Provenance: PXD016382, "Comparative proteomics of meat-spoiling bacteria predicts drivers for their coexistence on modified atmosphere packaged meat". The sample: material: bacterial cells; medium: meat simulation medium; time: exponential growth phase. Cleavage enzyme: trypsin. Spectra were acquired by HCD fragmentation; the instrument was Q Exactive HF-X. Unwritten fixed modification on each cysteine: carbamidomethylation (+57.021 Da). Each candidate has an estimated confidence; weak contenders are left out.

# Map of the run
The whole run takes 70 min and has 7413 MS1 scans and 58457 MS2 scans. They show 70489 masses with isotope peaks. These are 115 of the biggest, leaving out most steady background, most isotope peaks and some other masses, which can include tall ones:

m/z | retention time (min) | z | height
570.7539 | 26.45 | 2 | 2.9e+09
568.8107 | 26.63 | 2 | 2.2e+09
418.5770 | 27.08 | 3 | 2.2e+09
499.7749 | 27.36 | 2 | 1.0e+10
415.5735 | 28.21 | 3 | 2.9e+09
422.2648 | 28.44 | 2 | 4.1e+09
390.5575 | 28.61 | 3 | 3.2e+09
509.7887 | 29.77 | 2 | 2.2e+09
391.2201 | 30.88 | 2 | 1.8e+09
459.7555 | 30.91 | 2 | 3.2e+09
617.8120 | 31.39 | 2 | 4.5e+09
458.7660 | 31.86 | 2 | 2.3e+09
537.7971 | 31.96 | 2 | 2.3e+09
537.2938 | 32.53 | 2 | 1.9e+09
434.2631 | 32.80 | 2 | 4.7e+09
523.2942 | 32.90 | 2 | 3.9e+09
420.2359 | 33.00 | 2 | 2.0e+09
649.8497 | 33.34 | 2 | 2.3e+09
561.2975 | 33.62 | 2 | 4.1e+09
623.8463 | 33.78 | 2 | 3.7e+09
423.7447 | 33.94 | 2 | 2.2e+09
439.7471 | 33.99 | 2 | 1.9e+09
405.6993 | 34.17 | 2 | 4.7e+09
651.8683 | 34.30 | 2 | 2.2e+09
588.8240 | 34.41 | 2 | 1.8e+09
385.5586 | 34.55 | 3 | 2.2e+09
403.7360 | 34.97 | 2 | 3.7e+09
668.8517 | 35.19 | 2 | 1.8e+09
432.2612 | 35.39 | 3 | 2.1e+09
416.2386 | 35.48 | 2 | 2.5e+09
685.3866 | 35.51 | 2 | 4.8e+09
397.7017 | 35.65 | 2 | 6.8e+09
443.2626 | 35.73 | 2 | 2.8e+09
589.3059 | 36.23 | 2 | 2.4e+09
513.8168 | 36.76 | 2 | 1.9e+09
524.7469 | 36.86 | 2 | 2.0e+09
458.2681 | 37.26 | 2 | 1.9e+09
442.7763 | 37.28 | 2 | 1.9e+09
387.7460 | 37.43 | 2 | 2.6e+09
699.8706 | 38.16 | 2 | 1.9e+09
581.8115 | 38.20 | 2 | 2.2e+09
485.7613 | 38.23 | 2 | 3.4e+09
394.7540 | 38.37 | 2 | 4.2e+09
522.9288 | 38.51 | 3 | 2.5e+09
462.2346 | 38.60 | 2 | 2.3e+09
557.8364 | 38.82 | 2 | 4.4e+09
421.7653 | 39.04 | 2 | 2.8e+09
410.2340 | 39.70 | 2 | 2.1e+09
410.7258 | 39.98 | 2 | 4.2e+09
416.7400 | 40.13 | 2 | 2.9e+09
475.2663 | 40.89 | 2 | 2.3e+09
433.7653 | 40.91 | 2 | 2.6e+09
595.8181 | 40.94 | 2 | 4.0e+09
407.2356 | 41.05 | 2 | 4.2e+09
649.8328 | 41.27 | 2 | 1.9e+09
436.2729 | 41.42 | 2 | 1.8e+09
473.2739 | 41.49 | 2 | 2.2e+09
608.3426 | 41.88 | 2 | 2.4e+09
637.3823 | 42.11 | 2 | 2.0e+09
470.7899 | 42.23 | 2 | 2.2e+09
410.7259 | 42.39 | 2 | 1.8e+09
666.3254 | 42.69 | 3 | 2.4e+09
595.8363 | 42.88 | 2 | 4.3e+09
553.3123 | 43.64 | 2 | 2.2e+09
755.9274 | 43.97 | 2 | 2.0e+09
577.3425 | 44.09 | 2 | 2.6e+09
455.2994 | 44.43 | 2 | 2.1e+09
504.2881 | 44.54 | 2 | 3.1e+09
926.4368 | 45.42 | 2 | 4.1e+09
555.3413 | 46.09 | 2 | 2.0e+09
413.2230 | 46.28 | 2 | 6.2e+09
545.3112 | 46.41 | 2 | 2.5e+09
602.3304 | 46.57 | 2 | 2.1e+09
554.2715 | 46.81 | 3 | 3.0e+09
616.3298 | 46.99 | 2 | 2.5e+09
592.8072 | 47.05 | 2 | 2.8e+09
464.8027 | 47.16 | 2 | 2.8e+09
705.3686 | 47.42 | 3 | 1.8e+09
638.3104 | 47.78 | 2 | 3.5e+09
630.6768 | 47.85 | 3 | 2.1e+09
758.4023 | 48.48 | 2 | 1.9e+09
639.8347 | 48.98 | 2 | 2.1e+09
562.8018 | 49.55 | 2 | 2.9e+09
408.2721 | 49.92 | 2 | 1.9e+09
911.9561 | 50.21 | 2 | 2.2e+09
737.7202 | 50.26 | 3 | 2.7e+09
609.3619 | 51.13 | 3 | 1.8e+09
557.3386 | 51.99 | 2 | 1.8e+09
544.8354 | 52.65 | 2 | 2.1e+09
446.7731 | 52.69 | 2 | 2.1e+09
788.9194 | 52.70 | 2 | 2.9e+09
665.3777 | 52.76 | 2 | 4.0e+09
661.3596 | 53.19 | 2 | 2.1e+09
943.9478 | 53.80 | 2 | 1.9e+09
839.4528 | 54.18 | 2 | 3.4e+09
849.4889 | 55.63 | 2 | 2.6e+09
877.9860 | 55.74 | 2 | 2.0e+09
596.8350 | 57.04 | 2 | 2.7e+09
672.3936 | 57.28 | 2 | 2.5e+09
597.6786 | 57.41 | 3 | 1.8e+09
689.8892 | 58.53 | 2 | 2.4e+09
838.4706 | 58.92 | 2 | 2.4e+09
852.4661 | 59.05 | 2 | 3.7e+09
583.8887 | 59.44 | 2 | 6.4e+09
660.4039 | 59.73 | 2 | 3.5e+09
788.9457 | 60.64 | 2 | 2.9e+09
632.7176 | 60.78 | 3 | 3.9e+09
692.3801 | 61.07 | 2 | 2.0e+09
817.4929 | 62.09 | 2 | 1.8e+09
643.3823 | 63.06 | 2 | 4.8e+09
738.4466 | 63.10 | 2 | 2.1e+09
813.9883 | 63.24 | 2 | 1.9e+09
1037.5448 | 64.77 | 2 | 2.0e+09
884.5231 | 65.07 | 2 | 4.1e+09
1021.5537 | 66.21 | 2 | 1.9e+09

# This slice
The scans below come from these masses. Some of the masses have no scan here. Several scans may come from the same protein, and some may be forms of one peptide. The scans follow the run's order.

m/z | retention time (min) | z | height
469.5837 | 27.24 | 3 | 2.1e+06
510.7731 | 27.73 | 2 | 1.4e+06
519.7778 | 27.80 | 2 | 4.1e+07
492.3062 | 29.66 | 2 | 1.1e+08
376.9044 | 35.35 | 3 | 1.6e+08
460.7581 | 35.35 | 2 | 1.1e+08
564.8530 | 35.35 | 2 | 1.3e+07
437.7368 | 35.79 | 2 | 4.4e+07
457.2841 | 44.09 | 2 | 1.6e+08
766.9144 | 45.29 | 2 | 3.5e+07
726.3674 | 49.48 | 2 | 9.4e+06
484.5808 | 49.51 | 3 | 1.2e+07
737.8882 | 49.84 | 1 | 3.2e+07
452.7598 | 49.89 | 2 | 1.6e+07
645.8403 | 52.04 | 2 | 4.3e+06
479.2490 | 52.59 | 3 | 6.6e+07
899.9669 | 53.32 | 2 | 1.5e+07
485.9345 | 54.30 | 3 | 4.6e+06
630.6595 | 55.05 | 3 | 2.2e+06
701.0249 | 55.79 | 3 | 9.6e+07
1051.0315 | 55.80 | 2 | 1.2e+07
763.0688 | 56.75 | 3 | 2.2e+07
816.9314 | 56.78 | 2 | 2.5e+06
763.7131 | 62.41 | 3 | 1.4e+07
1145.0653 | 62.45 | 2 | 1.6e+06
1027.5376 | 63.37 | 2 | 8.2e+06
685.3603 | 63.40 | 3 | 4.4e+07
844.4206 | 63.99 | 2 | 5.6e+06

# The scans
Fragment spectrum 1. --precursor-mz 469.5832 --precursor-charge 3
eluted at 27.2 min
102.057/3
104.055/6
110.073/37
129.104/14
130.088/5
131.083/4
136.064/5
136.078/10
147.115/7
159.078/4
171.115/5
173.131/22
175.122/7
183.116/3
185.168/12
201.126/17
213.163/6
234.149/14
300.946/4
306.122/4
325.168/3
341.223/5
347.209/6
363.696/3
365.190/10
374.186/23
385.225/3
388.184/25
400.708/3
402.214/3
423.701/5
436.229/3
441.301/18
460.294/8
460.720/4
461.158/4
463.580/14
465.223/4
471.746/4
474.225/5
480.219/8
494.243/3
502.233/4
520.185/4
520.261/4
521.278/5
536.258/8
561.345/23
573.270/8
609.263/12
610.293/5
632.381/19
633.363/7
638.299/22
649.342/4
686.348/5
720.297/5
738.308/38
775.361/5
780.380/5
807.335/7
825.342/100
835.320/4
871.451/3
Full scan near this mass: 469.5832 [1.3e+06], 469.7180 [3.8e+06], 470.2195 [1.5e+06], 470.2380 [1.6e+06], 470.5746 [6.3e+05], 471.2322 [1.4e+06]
Putative peptide: (pyro)-EGRPSEHATLTAR 35%
Source protein: Polyribonucleotide nucleotidyltransferase (pnp, A0A1D2KHP7), if the peptide is right
Peak assignments:
110.07 → immonium H
388.18 → b7^2
561.35 → y5
638.30 → b6
632.38 → y6
463.58 → p-18^3
460.29 → y4
175.12 → y1
347.21 → y3
423.70 → b8^2
474.23 → b9^2
775.36 → b7
465.22 → b9-18^2
102.06 → immonium E
385.23 → y7^2
325.17 → b3

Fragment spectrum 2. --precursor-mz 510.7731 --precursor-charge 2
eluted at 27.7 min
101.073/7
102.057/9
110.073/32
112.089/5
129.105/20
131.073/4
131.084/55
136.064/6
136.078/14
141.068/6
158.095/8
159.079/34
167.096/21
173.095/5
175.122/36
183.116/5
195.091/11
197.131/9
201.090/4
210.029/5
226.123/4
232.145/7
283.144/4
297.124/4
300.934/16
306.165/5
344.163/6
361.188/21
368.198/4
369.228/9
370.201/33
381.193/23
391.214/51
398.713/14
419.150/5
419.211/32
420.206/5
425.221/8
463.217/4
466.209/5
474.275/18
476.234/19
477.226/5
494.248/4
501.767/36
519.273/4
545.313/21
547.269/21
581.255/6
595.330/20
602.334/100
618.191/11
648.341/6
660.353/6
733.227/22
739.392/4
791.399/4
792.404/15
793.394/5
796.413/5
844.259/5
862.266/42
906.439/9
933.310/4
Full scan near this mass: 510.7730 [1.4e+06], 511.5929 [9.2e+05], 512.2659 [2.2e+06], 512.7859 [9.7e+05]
Putative peptide: (pyro)-EIGHGALGER 70%
Source protein: Polyribonucleotide nucleotidyltransferase (pnp, A0A1D2KHP7), if the peptide is right
Peak assignments:
602.33 → y6
391.21 → a4
501.77 → p-18^2
175.12 → y1
370.20 → y7^2
110.07 → immonium H
419.21 → b4
545.31 → y5
361.19 → y3
547.27 → b6
167.10 → internal-GH-28
476.23 → b5
474.28 → y4
398.71 → y8^2
195.09 → internal-GH
197.13 → a2
102.06 → immonium E
158.10 → y1-17
660.35 → b7
344.16 → y3-17
112.09 → immonium R-17
796.41 → y8
519.27 → a6
739.39 → y7

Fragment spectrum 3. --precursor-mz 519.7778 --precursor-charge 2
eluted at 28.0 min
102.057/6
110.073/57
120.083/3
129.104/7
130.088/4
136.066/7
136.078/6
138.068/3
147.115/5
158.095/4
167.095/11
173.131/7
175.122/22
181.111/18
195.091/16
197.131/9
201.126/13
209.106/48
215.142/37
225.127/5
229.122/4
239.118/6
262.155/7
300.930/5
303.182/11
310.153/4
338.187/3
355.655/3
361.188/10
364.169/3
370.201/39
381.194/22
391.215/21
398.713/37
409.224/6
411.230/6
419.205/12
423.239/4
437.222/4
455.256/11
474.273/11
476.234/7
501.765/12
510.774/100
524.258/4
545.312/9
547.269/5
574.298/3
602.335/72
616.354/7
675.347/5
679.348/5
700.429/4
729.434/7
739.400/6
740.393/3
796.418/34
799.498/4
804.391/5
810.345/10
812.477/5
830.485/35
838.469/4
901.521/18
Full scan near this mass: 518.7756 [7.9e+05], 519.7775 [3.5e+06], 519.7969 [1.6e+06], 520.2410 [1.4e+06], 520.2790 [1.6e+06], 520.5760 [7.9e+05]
Putative peptide: EIGHGALGER 99%
Source protein: Polyribonucleotide nucleotidyltransferase (pnp, A0A1D2KHP7)
Peak assignments:
510.77 → p-18^2
602.34 → y6
110.07 → immonium H
370.20 → y7^2
398.71 → y8^2
215.14 → a2
796.42 → y8
175.12 → y1
195.09 → internal-GH
419.21 → b4-18
167.10 → internal-GH-28
474.27 → y4
455.26 → y9^2
361.19 → y3
545.31 → y5
476.23 → b5-18
739.40 → y7
409.22 → a4
102.06 → a1
547.27 → b6-18
225.13 → b2-18
437.22 → b4
158.10 → y1-17
Probably co-isolated: VM(ox)HENGAETYTYK (3+, m/z 520.24): y1 147.12, y3 411.23, y4 574.30, y5 675.35, y6 804.39

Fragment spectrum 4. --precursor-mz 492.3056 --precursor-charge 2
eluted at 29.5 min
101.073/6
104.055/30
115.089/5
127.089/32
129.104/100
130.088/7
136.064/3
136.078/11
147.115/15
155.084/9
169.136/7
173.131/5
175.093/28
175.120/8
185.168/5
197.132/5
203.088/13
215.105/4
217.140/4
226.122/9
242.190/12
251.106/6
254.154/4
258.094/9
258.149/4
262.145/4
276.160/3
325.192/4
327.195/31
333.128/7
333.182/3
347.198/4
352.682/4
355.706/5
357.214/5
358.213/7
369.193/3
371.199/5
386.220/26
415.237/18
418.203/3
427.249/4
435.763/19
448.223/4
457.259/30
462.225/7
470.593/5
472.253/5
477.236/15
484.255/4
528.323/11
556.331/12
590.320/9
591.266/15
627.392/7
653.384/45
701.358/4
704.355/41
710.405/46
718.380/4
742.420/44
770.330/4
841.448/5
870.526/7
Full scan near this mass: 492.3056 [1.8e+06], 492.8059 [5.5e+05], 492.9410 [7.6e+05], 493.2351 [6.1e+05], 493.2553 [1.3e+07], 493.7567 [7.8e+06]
Putative peptide: IKDVIGPGGK 99%
Source protein: Polyribonucleotide nucleotidyltransferase (pnp, A0A1D2KHP7)
Peak assignments:
129.10 → y1-18
742.42 → y8
435.76 → y9^2
415.24 → y5
147.12 → y1
242.19 → b2
528.32 → y6
130.09 → y1-17
358.21 → y4
627.39 → y7
427.25 → y9-17^2
Probably co-isolated: LKQYPQQLSGGEK (3+, m/z 492.61): y2 276.16, y3 333.18, y5 477.24, y6 590.32, y7 718.38

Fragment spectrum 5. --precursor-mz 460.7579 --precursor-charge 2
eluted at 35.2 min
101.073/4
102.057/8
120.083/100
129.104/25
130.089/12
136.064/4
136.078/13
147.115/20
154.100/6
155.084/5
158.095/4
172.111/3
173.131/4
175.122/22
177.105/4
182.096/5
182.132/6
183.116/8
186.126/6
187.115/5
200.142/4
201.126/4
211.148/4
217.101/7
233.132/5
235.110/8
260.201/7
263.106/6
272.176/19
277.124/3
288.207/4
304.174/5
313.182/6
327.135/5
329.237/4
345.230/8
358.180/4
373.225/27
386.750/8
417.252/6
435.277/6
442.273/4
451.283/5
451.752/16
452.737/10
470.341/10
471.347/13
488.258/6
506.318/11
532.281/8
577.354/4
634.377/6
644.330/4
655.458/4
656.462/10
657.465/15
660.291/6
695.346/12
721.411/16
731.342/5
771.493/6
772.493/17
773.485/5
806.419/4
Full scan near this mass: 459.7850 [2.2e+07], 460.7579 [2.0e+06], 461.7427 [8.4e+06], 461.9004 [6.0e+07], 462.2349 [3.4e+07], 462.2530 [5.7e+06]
Putative peptide: QASGAAFIR 99%
Source protein: Polyribonucleotide nucleotidyltransferase (pnp, A0A1D2KHP7)
Peak assignments:
120.08 → immonium F
175.12 → y1
451.75 → p-18^2
721.41 → y7
506.32 → y4
634.38 → y6
435.28 → y3
182.10 → b2-18
327.14 → b4-17
101.07 → a1
577.35 → y5
288.21 → y2
158.10 → y1-17
172.11 → a2

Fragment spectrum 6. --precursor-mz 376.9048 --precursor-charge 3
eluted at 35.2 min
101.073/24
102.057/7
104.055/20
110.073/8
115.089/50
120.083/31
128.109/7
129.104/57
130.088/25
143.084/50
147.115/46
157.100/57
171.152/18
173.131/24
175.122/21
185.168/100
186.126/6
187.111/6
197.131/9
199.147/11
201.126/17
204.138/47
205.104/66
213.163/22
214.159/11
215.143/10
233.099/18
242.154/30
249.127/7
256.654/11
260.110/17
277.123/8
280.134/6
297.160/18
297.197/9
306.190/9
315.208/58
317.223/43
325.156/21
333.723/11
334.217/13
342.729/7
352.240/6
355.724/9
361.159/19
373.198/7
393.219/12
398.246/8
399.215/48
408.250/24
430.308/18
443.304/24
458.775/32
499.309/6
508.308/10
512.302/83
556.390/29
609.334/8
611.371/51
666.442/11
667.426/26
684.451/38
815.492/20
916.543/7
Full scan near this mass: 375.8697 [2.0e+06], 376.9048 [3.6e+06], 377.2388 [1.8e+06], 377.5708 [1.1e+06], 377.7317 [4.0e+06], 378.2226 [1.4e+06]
Putative peptide: IVTMQIKPAK 99%
Source protein: Polyribonucleotide nucleotidyltransferase (pnp, A0A1D2KHP7)
Peak assignments:
185.17 → a2
315.21 → y3
129.10 → y1-18
147.12 → y1
684.45 → y6
458.78 → y8^2
556.39 → y5
667.43 → y6-17
130.09 → y1-17
443.30 → y4
408.25 → y7^2
101.07 → immonium Q
213.16 → b2
815.49 → y7
104.06 → immonium M
361.16 → internal-TMQ
201.13 → y2-17
334.22 → y6-17^2
508.31 → y9^2
297.20 → y3-18
373.20 → internal-MQI
342.73 → y6^2
916.54 → y8
499.31 → y9-18^2

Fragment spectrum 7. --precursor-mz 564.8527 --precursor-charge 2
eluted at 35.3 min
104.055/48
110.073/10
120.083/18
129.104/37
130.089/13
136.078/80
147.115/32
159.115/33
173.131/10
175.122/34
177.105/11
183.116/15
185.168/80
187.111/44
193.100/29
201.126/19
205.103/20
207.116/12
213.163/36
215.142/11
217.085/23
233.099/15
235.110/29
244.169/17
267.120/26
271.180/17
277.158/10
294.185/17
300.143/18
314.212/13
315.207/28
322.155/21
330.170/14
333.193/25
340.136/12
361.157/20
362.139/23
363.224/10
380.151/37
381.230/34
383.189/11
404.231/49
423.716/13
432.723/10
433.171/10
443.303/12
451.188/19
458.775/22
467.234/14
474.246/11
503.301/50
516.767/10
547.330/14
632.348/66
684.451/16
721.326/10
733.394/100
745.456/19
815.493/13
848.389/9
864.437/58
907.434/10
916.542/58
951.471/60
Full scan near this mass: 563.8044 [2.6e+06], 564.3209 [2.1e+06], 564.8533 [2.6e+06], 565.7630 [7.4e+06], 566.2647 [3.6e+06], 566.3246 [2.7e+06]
The same neutral mass as scan 6, at another charge and at about the same time. Shared peaks include that scan's b2, y1, y3, y4, y6, y7, y8 and y8^2.
Putative peptide: IVTMQIKPAK 99%
Source protein: Polyribonucleotide nucleotidyltransferase (pnp, A0A1D2KHP7)
Peak assignments:
185.17 → a2
916.54 → y8
104.06 → immonium M
129.10 → y1-18
213.16 → b2
147.12 → y1
315.21 → y3
458.78 → y8^2
361.16 → internal-TMQ
201.13 → y2-17
684.45 → y6
130.09 → y1-17
314.21 → b3
815.49 → y7
443.30 → y4
474.25 → internal-TMQI

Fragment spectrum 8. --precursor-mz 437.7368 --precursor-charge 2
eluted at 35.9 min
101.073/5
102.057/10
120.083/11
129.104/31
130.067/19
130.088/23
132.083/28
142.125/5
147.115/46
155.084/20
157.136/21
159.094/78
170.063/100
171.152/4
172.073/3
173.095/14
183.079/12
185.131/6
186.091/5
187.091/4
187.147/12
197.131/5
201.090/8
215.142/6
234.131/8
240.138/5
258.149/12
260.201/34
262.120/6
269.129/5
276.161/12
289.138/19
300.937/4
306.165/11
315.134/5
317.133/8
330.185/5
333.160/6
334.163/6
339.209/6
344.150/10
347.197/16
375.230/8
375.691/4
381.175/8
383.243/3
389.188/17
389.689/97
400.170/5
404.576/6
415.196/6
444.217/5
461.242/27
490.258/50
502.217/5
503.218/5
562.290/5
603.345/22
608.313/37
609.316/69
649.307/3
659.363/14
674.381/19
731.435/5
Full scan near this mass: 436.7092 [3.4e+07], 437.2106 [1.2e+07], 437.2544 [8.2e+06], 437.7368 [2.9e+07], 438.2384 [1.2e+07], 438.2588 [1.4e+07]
Putative peptide: EAAIDDLK 99%
Source protein: Polyribonucleotide nucleotidyltransferase (pnp, A0A1D2KHP7)
Peak assignments:
490.26 → y4
147.12 → y1
260.20 → y2
129.10 → y1-18
130.09 → y1-17
603.35 → y5
674.38 → y6
173.10 → a2
183.08 → b2-18
102.06 → a1
344.15 → internal-IDD
375.23 → y3
201.09 → b2

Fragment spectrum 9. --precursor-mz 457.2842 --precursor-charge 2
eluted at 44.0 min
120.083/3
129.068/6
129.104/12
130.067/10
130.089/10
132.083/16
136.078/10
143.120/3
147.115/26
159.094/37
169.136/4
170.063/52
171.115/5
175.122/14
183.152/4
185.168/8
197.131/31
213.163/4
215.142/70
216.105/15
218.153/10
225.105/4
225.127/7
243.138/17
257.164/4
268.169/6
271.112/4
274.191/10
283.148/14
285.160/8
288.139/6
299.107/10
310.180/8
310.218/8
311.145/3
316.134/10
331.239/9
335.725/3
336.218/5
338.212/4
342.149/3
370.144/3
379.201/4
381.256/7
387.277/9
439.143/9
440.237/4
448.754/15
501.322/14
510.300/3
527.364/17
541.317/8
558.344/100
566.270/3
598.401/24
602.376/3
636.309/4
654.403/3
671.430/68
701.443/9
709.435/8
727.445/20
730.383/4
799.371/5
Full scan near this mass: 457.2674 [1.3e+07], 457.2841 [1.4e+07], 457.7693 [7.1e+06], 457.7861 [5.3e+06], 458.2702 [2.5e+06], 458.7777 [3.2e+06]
Putative peptide: EIIGNIVR 99%
Source protein: Polyribonucleotide nucleotidyltransferase (pnp, A0A1D2KHP7)
Peak assignments:
558.34 → y5
215.14 → a2
671.43 → y6
243.14 → b2
175.12 → y1
501.32 → y4
274.19 → y2
387.28 → y3
541.32 → y5-17
285.16 → internal-IGN
225.13 → b2-18
336.22 → y6^2
257.16 → y2-17
338.21 → b3-18
654.40 → y6-17
Probably co-isolated: WEAPVIAK (2+, m/z 457.27): y1 147.12, y2 218.15, b2 316.13, y3 331.24, y5 527.36, y6 598.40, y7 727.45

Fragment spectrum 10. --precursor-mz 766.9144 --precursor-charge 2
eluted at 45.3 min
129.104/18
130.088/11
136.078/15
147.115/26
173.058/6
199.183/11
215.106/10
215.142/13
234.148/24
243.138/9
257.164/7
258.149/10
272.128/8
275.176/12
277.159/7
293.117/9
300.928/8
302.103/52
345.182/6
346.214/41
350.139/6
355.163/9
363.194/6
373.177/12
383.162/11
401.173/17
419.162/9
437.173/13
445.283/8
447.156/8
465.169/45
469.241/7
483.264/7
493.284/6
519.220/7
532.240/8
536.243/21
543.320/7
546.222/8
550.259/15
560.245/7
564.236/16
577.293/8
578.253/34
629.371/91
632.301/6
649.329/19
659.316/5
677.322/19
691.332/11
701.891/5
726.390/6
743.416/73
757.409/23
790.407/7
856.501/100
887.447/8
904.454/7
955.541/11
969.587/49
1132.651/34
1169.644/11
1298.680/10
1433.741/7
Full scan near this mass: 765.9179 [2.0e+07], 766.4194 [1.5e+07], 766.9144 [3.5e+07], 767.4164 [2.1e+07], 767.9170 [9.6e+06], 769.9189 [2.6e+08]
Putative peptide: VN(deam)GEYIINPSVAQK 99%
Source protein: Polyribonucleotide nucleotidyltransferase (pnp, A0A1D2KHP7)
Peak assignments:
856.50 → y8
629.37 → y6
743.42 → y7
302.10 → internal-N(deam)GE
969.59 → y9
465.17 → internal-N(deam)GEY
346.21 → y3
1132.65 → y10
147.12 → y1
536.24 → a5
677.32 → b6
649.33 → a6
129.10 → y1-18
401.17 → b4
564.24 → b5
136.08 → immonium Y
373.18 → a4
275.18 → y2
130.09 → y1-17
383.16 → b4-18
215.11 → b2
258.15 → y2-17
293.12 → internal-EY
445.28 → y4
546.22 → b5-18
272.13 → b3
1433.74 → y13
904.45 → b8
257.16 → y2-18
483.26 → internal-PSVAQ
277.16 → internal-YI
790.41 → b7
173.06 → internal-N(deam)G
350.14 → internal-GEY
726.39 → y7-17
659.32 → b6-18

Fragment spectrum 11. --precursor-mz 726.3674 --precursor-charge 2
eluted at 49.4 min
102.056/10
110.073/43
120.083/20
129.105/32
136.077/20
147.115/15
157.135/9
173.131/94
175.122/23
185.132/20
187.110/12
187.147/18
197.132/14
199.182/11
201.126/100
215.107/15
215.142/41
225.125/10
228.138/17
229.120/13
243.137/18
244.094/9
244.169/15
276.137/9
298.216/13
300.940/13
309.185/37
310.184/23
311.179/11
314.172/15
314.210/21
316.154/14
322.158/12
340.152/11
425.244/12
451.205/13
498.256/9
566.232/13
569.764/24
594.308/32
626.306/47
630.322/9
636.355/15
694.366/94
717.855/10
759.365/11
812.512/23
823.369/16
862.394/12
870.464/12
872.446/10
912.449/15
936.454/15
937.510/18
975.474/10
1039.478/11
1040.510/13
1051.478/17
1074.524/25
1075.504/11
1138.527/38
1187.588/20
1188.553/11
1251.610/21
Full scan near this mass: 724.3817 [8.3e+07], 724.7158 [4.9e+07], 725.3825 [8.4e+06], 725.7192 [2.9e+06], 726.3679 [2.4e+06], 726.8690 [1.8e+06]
Putative peptide: SILSDLEKDEM(ox)R 99%
Source protein: Polyribonucleotide nucleotidyltransferase (pnp, A0A1D2KHP7)
Peak assignments:
201.13 → b2
694.37 → p-64^2
173.13 → a2
626.31 → y10^2
1138.53 → y9
594.31 → y10-64^2
1074.52 → y9-64
569.76 → y9^2
175.12 → y1
314.21 → b3
1251.61 → y10
1051.48 → y8
823.37 → y6
936.45 → y7
316.15 → internal-LSD
566.23 → y4
451.21 → y3
322.16 → y2
102.06 → immonium E
717.86 → p-17^2
498.26 → b5-18

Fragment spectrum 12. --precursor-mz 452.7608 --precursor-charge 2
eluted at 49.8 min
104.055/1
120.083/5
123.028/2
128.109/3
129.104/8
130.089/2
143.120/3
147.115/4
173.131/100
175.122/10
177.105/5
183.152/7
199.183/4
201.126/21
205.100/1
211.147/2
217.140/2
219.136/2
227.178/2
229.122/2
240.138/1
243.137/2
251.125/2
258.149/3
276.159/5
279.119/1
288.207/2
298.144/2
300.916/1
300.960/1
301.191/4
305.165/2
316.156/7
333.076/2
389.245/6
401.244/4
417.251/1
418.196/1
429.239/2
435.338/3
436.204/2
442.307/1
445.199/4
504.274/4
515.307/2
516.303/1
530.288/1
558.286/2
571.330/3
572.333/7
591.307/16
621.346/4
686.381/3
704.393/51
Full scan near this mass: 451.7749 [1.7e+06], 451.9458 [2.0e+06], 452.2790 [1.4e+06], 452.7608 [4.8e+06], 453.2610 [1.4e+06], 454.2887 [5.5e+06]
Compared with scan 11, the neutral mass is about 547.21 Da lighter. The peaks in common include that scan's b2. Moved by the same mass: that scan's y6 to 276.16 (y2 here), y7 to 389.25 (y3 here), y8 to 504.27 (y4 here), y9 to 591.31 (y5 here), y10 to 704.39 (y6 here).
Putative peptide: SILSDLEK 99%
Source protein: Polyribonucleotide nucleotidyltransferase (pnp, A0A1D2KHP7)
Peak assignments:
173.13 → a2
704.39 → y6
201.13 → b2
591.31 → y5
129.10 → y1-18
316.16 → internal-LSD
389.25 → y3
276.16 → y2
147.12 → y1
199.18 → internal-IL-28
504.27 → y4
445.20 → internal-SDLE
401.24 → b4
258.15 → y2-18
686.38 → y6-18
227.18 → internal-IL
429.24 → internal-ILSD
130.09 → y1-17
298.14 → internal-LSD-18
243.14 → internal-LE
229.12 → internal-DL

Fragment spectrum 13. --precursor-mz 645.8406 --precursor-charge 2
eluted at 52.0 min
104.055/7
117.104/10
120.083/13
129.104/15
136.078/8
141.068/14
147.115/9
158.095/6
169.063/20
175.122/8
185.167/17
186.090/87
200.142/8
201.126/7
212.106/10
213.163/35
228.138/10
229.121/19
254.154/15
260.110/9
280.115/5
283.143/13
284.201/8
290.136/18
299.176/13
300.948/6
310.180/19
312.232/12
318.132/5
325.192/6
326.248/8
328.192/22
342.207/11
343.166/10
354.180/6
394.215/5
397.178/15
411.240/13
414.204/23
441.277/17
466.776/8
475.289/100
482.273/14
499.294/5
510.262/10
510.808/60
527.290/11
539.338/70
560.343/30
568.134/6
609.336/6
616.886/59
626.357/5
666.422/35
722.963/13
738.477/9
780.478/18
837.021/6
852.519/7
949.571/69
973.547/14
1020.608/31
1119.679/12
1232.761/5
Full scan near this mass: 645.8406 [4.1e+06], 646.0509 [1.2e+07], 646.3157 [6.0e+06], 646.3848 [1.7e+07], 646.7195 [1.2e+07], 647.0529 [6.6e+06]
Putative peptide: MWGNEVNLLSK 60%
Source protein: Alpha/beta hydrolase (CNY62_12350, A0A291C161), if the peptide is right
Peak assignments:
290.14 → a2
973.55 → y9
147.12 → y1
104.06 → immonium M
318.13 → b2

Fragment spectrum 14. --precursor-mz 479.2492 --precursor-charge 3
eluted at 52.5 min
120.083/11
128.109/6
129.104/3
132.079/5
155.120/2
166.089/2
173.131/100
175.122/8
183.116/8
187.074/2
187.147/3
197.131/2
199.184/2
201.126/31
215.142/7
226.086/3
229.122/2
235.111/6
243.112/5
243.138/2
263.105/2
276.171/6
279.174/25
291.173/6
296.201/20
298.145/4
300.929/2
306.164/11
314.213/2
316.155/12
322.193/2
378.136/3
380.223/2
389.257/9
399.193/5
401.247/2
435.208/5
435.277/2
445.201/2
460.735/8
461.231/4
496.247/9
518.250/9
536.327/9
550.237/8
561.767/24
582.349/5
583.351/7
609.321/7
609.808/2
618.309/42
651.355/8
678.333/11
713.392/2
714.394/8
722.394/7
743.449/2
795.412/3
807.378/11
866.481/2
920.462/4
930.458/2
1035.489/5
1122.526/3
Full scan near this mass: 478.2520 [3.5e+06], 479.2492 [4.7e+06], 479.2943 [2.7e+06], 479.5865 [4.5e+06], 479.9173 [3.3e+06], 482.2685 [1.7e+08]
Compared with scan 11, the neutral mass is about 15.99 Da lighter. The peaks in common include scan 11's b2, b3 and y1. Shifted by that mass: that scan's y2 to 306.16, y3 to 435.21, y4 to 550.24, y6 to 807.38, y7 to 920.46.
Putative peptide: SILSDLEKDEMR 99%
Source protein: Polyribonucleotide nucleotidyltransferase (pnp, A0A1D2KHP7)
Peak assignments:
173.13 → a2
618.31 → y10^2
201.13 → b2
561.77 → y9^2
296.20 → b3-18
316.16 → internal-LSD
807.38 → y6
306.16 → y2
678.33 → y5
518.25 → y8^2
460.74 → y7^2
550.24 → y4
175.12 → y1
183.12 → b2-18
215.14 → internal-LE-28
435.21 → y3
1035.49 → y8
920.46 → y7
298.15 → internal-LSD-18
1122.53 → y9
401.25 → b4
445.20 → internal-SDLE
314.21 → b3
243.14 → internal-LE
229.12 → internal-DL

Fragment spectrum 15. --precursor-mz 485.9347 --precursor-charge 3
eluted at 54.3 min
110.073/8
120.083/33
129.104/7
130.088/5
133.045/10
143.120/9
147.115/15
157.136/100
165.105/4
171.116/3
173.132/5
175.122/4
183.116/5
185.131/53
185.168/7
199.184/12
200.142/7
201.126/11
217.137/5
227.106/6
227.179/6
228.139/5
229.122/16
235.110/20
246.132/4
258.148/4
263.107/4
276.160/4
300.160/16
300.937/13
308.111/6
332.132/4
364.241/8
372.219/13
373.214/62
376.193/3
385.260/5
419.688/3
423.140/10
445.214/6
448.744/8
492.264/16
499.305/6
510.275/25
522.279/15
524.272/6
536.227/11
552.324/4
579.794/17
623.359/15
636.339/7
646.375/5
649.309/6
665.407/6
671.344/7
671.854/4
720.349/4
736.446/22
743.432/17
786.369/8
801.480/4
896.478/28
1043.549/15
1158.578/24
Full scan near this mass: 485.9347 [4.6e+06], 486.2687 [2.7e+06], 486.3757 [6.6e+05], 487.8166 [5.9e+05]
Putative peptide: IAIDFCLIHPEK 99%
Source protein: Alpha/beta hydrolase (CNY62_12350, A0A291C161)
Peak assignments:
157.14 → a2
373.21 → y3
185.13 → b2
120.08 → immonium F
896.48 → y7
510.28 → y4
1158.58 → y9
736.45 → y6
235.11 → internal-DF-28
579.79 → y9^2
229.12 → internal-ID
492.26 → y4-18
300.16 → internal-AID
623.36 → y5
522.28 → y8^2
147.12 → y1
1043.55 → y8
199.18 → internal-LI-28
201.13 → internal-ID-28
536.23 → internal-IDFC
423.14 → internal-DFC
133.05 → immonium C(cam)
448.74 → y7^2
364.24 → internal-LIH
110.07 → immonium H
636.34 → y10^2
129.10 → y1-18
308.11 → internal-FC
524.27 → internal-CLIH
227.18 → internal-LI
227.11 → internal-PE
130.09 → y1-17
671.85 → y11^2
276.16 → y2
263.11 → internal-DF
720.35 → b6
258.15 → y2-18
376.19 → internal-IDF

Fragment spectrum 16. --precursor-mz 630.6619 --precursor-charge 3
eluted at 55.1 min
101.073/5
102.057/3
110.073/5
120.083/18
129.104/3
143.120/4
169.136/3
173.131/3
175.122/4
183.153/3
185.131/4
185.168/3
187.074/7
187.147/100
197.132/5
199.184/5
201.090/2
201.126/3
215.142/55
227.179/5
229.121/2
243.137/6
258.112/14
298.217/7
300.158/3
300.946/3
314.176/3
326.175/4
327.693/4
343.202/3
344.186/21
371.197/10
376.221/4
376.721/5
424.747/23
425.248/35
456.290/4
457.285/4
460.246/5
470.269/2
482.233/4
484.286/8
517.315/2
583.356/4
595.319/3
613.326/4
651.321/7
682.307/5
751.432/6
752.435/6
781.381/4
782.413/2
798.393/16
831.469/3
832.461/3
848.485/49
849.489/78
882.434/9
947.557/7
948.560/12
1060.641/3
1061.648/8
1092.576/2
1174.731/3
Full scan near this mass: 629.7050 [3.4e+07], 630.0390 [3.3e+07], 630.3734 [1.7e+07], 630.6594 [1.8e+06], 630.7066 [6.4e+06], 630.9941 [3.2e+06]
Putative peptide: KPYDFFPLTVNYEEK 60%
Source protein: Polyribonucleotide nucleotidyltransferase (pnp, A0A1D2KHP7), if the peptide is right
Peak assignments:
120.08 → immonium F
798.39 → b6
882.43 → y7
651.32 → b5
682.31 → y5
781.38 → y6
102.06 → immonium E
129.10 → y1-18
1092.58 → y9

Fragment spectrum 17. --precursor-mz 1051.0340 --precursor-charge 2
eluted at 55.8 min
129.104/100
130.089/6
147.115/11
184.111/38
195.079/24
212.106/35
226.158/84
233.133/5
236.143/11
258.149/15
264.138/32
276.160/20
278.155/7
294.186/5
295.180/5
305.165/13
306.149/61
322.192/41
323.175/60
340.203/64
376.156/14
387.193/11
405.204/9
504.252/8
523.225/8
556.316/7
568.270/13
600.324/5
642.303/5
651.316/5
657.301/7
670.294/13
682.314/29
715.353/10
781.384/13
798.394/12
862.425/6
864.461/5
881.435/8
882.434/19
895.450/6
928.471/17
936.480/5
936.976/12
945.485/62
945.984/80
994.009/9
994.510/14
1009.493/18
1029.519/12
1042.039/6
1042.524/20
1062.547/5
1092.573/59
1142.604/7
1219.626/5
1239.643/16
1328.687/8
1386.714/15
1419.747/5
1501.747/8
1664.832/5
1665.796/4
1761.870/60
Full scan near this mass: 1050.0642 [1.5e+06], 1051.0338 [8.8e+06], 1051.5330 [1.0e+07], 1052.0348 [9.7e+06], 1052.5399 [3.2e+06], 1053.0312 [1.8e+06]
Putative peptide: NPKPYDFFPLTVNYEEK 99%
Source protein: Polyribonucleotide nucleotidyltransferase (pnp, A0A1D2KHP7)
Peak assignments:
129.10 → y1-18
226.16 → internal-PK
945.98 → y15^2 iso1
340.20 → b3
945.49 → y15^2
323.18 → b3-17
1761.87 → y14
1092.57 → y9
322.19 → b3-18
184.11 → a2
212.11 → b2
682.31 → y5
195.08 → b2-17
276.16 → y2
1042.52 → p-17^2
882.43 → y7
1009.49 → b8
1239.64 → y10
1386.71 → y11
258.15 → y2-18
994.51 → y16^2 iso1
376.16 → internal-PYD
568.27 → y4
781.38 → y6
670.29 → internal-PYDFF
936.98 → y15-17^2
387.19 → y3-18
147.12 → y1
715.35 → b6
405.20 → y3
994.01 → y16^2
504.25 → internal-KPYD
1501.75 → y12
523.23 → internal-PYDF
881.44 → y14^2
862.43 → b7
130.09 → y1-17
600.32 → b5
936.48 → y15-18^2
1219.63 → b10
1419.75 → b12

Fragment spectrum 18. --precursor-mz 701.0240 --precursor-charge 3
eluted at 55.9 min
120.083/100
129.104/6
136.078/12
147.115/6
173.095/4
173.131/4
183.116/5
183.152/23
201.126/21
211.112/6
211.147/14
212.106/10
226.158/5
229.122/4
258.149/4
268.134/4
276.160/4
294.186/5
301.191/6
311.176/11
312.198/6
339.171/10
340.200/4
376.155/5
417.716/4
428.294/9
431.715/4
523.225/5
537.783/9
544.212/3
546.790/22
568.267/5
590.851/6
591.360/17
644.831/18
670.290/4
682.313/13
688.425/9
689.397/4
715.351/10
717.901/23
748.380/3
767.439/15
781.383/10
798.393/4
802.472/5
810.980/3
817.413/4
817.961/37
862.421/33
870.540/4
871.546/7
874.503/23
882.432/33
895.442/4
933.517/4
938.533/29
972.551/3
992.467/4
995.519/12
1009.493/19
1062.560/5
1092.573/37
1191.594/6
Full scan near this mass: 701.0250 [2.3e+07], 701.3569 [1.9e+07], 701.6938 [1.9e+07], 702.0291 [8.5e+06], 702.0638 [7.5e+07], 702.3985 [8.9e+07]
Same neutral mass as scan 17, at another charge and at about the same time. The peaks in common include scan 17's b8, y1, y2, y4, y5, y6, y7 and y9.
Putative peptide: NPKPYDFFPLTVNYEEK 99%
Source protein: Polyribonucleotide nucleotidyltransferase (pnp, A0A1D2KHP7)
Peak assignments:
120.08 → immonium F
1092.57 → y9
882.43 → y7
862.42 → b7
546.79 → y9^2
201.13 → internal-TV
1009.49 → b8
682.31 → y5
995.52 → y8
136.08 → immonium Y
212.11 → b2
781.38 → y6
715.35 → b6
537.78 → y9-18^2
147.12 → y1
129.10 → y1-18
312.20 → internal-PLT
183.12 → internal-TV-18
568.27 → y4
226.16 → internal-PK
523.23 → internal-PYDF
294.19 → internal-PLT-18
376.16 → internal-PYD
173.13 → internal-TV-28
276.16 → y2
431.72 → b7^2
340.20 → b3
258.15 → y2-18
992.47 → b8-17
748.38 → internal-PKPYDF
Probably co-isolated: LPEEMNPFLGVR (2+, m/z 701.38): b2 211.15, y6 688.43, y7 802.47, y8 933.52, y9 1062.56, y10 1191.59

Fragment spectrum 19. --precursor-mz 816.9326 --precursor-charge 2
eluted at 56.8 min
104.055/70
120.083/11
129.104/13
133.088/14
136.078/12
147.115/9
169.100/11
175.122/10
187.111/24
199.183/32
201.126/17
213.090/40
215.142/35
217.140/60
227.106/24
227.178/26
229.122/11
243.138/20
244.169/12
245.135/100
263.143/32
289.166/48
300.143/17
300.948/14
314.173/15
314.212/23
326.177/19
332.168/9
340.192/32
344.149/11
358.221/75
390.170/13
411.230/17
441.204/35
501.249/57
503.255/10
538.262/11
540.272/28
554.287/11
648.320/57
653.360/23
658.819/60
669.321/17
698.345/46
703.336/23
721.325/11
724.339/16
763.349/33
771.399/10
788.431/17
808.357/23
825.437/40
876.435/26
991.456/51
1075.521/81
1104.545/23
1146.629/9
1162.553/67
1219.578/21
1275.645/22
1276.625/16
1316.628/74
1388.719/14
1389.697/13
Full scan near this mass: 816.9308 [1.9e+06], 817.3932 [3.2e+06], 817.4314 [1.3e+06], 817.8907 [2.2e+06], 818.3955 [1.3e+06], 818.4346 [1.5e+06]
Putative peptide: MILISPAVSGWEDSK 99%
Source protein: Alpha/beta hydrolase (CNY62_12350, A0A291C161)
Peak assignments:
245.14 → b2
1075.52 → y10
358.22 → b3
104.06 → immonium M
1162.55 → y11
217.14 → a2
808.36 → y7
314.21 → internal-LIS
1275.65 → y12
1388.72 → y13
129.10 → y1-18
538.26 → y10^2
721.33 → y6
147.12 → y1
Probably co-isolated: VSMPDIDLDFPDNR (2+, m/z 817.39): y1 175.12, b2 187.11, y2 289.17, y4 501.25, y5 648.32, y6 763.35, y7 876.44, y8 991.46, y9 1104.55, y10 1219.58, y11 1316.63

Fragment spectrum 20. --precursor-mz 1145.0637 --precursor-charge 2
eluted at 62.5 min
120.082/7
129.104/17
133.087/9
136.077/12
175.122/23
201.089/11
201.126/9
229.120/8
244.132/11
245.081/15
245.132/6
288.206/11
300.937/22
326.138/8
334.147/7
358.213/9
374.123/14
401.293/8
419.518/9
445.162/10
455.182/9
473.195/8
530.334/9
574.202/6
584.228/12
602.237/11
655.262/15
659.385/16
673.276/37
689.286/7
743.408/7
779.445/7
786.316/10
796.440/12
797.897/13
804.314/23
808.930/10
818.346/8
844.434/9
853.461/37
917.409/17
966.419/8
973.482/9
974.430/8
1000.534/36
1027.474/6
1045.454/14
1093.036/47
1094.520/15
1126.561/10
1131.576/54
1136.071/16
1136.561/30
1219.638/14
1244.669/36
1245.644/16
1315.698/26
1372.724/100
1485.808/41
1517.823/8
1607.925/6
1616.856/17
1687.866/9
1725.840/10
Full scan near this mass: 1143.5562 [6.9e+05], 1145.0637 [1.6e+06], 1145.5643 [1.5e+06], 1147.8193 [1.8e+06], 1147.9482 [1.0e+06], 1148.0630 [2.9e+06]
Putative peptide: EVDEEAMLGAIMFGHEEIIR 99%
Source protein: Polyribonucleotide nucleotidyltransferase (pnp, A0A1D2KHP7)
Peak assignments:
1372.72 → y12
1131.58 → y9
1485.81 → y13
673.28 → b6
853.46 → y7
1244.67 → y10
1000.53 → y8
1136.56 → p-17^2
1315.70 → y11
175.12 → y1
804.31 → b7
917.41 → b8
1616.86 → y14
1136.07 → p-18^2
659.39 → y5
245.08 → internal-DE
655.26 → b6-18
1045.45 → b10
374.12 → internal-DEE
796.44 → y6
584.23 → b5-18
602.24 → b5
288.21 → y2
201.09 → internal-EA
445.16 → internal-DEEA
786.32 → b7-18
808.93 → y14^2
844.43 → y15^2
1687.87 → y15
201.13 → a2
455.18 → b4-18
973.48 → y17^2
530.33 → y4
326.14 → b3-18
401.29 → y3
974.43 → b9
473.20 → b4
229.12 → b2
120.08 → immonium F
743.41 → y13^2

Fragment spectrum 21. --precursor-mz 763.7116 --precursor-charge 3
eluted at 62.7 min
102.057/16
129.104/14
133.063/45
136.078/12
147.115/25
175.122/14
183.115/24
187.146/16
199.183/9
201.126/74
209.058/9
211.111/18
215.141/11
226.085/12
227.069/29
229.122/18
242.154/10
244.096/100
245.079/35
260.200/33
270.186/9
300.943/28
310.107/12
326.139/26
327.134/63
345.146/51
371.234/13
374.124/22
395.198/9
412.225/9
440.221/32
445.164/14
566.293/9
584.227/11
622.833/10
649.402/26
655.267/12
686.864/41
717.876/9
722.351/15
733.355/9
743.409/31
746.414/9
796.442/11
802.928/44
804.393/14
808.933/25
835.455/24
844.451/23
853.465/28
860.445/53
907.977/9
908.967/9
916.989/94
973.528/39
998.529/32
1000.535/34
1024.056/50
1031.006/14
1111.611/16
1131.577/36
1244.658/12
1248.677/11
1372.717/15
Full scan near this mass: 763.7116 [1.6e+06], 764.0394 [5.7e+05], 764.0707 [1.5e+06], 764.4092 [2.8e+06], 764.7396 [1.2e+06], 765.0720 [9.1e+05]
The same neutral mass as scan 20, at another charge and at about the same time. Shared peaks include that scan's y7, y8, y9, y10, y12, y13^2, y14^2 and y15^2.
Putative peptide: EVDEEAMLGAIMFGHEEIIR 99%
Source protein: Polyribonucleotide nucleotidyltransferase (pnp, A0A1D2KHP7)
Peak assignments:
201.13 → a2
686.86 → y12^2
1131.58 → y9
1000.54 → y8
743.41 → y13^2
853.47 → y7
326.14 → b3-18
808.93 → y14^2
835.46 → y7-18
844.45 → y15^2
374.12 → internal-DEE
211.11 → b2-18
229.12 → b2
102.06 → a1
1372.72 → y12
1031.01 → y18^2
445.16 → internal-DEEA
175.12 → y1
655.27 → b6-18
1244.66 → y10
584.23 → b5-18
796.44 → y6
622.83 → y10^2
242.15 → internal-LGA
908.97 → y16^2
566.29 → y9^2

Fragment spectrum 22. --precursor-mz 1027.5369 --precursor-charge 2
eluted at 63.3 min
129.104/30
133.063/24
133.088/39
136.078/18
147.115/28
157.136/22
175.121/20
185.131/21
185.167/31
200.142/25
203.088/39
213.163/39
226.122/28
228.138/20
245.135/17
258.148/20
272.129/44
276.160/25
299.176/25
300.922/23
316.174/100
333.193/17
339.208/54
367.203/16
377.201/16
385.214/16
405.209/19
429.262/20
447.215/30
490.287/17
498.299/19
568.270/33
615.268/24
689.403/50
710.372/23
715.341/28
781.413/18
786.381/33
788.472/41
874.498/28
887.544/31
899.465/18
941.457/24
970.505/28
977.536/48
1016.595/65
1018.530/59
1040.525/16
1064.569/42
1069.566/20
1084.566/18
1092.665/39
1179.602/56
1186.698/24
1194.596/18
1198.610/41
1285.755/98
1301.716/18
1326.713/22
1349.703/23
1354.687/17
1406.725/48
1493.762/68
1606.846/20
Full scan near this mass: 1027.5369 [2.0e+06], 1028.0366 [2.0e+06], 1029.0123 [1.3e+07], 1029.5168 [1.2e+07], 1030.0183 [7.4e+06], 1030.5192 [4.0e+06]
Putative peptide: EAAIDDLKEVALAFYEEK 99%
Source protein: Polyribonucleotide nucleotidyltransferase (pnp, A0A1D2KHP7)
Peak assignments:
1018.53 → p-18^2
272.13 → b3
1198.61 → y10
568.27 → y4
786.38 → y6
129.10 → y1-18
715.34 → y5
970.51 → y8
147.12 → y1
276.16 → y2
615.27 → b6
1326.71 → y11
258.15 → y2-18
1069.57 → y9
405.21 → y3
899.47 → y7
1084.57 → b10
136.08 → immonium Y
367.20 → b4-18
385.21 → b4
Probably co-isolated: AMLMLSGGIDSPVAGYLAMR (2+, m/z 1027.02): y1 175.12, b2 203.09, b3 316.17, y3 377.20, b4 447.22, y4 490.29, y6 710.37, y7 781.41, y9 977.54, y10 1064.57, y11 1179.60, y13 1349.70, y14 1406.73, y15 1493.76, y16 1606.85

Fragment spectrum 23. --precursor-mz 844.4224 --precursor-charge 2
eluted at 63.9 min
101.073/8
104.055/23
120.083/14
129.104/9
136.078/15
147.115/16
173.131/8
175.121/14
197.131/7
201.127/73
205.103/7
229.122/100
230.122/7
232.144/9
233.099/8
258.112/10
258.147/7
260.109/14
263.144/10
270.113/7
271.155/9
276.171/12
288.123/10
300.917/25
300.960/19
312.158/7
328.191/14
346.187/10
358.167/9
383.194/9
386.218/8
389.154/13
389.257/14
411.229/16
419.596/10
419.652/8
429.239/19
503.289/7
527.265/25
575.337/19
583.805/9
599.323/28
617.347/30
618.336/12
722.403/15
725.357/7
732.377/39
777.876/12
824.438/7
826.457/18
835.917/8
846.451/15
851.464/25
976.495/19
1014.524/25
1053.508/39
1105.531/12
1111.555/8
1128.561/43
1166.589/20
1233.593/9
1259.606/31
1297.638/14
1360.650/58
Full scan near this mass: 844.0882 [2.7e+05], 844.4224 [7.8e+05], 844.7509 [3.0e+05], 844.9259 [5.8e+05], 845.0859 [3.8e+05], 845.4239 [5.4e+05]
Putative peptide: DLVTMNYEFWITR 99%
Source protein: Alpha/beta hydrolase (CNY62_12350, A0A291C161)
Peak assignments:
229.12 → b2
201.13 → a2
1360.65 → y10
1128.56 → y8
1259.61 → y9
1014.52 → y7
851.46 → y6
104.06 → immonium M
429.24 → b4
575.34 → y4
411.23 → b4-18
722.40 → y5
136.08 → immonium Y
389.26 → y3
328.19 → b3
120.08 → immonium F
175.12 → y1
276.17 → y2
233.10 → internal-TM
835.92 → p-17^2
205.10 → internal-TM-28

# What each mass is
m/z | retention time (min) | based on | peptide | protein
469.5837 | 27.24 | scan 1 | (pyro)-EGRPSEHATLTAR (only a guess) | pnp, if the peptide is right
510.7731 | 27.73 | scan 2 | (pyro)-EIGHGALGER (uncertain) | pnp, if the peptide is right
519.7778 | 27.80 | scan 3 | EIGHGALGER | pnp
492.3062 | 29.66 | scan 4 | IKDVIGPGGK | pnp
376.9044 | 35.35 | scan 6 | IVTMQIKPAK | pnp
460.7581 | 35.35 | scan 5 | QASGAAFIR | pnp
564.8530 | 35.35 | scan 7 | IVTMQIKPAK | pnp
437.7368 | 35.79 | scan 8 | EAAIDDLK | pnp
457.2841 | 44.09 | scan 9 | EIIGNIVR | pnp
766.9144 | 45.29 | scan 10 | VN(deam)GEYIINPSVAQK | pnp
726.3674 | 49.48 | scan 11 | SILSDLEKDEM(ox)R | pnp
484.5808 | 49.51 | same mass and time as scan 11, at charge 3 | SILSDLEKDEM(ox)R | pnp
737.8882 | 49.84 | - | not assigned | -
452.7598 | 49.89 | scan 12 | SILSDLEK | pnp
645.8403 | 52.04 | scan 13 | MWGNEVNLLSK (uncertain) | Alpha/beta hydrolase (A0A291C161), if the peptide is right
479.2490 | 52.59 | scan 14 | SILSDLEKDEMR | pnp
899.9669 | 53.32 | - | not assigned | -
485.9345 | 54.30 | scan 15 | IAIDFCLIHPEK | Alpha/beta hydrolase (A0A291C161)
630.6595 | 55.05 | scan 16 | KPYDFFPLTVNYEEK (uncertain) | pnp, if the peptide is right
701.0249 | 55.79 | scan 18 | NPKPYDFFPLTVNYEEK | pnp
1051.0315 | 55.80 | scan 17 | NPKPYDFFPLTVNYEEK | pnp
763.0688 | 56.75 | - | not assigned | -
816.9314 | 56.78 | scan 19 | MILISPAVSGWEDSK | Alpha/beta hydrolase (A0A291C161)
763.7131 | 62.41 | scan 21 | EVDEEAMLGAIMFGHEEIIR | pnp
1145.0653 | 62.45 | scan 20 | EVDEEAMLGAIMFGHEEIIR | pnp
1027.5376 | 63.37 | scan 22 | EAAIDDLKEVALAFYEEK | pnp
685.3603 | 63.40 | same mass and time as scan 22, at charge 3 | EAAIDDLKEVALAFYEEK | pnp
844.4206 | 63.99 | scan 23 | DLVTMNYEFWITR | Alpha/beta hydrolase (A0A291C161)

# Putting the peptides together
- Scans 3, 4, 5, 6, 7, 8, 9, 10, 11, 12, 14, 17, 18, 20, 21 and 22: 12 peptides of Polyribonucleotide nucleotidyltransferase (pnp, A0A1D2KHP7). These scans cover residues 26-34, 49-65, 156-169, 194-213, 266-283, 299-310, 404-413, 559-578 and 614-621 of its 703 residues. Scans 1, 2 and 16 may belong here too.
- Scans 15, 19 and 23: 3 peptides of Alpha/beta hydrolase (CNY62_12350, A0A291C161). These scans cover residues 73-84, 88-102 and 119-131 of its 239 residues. Scan 13 may belong here too.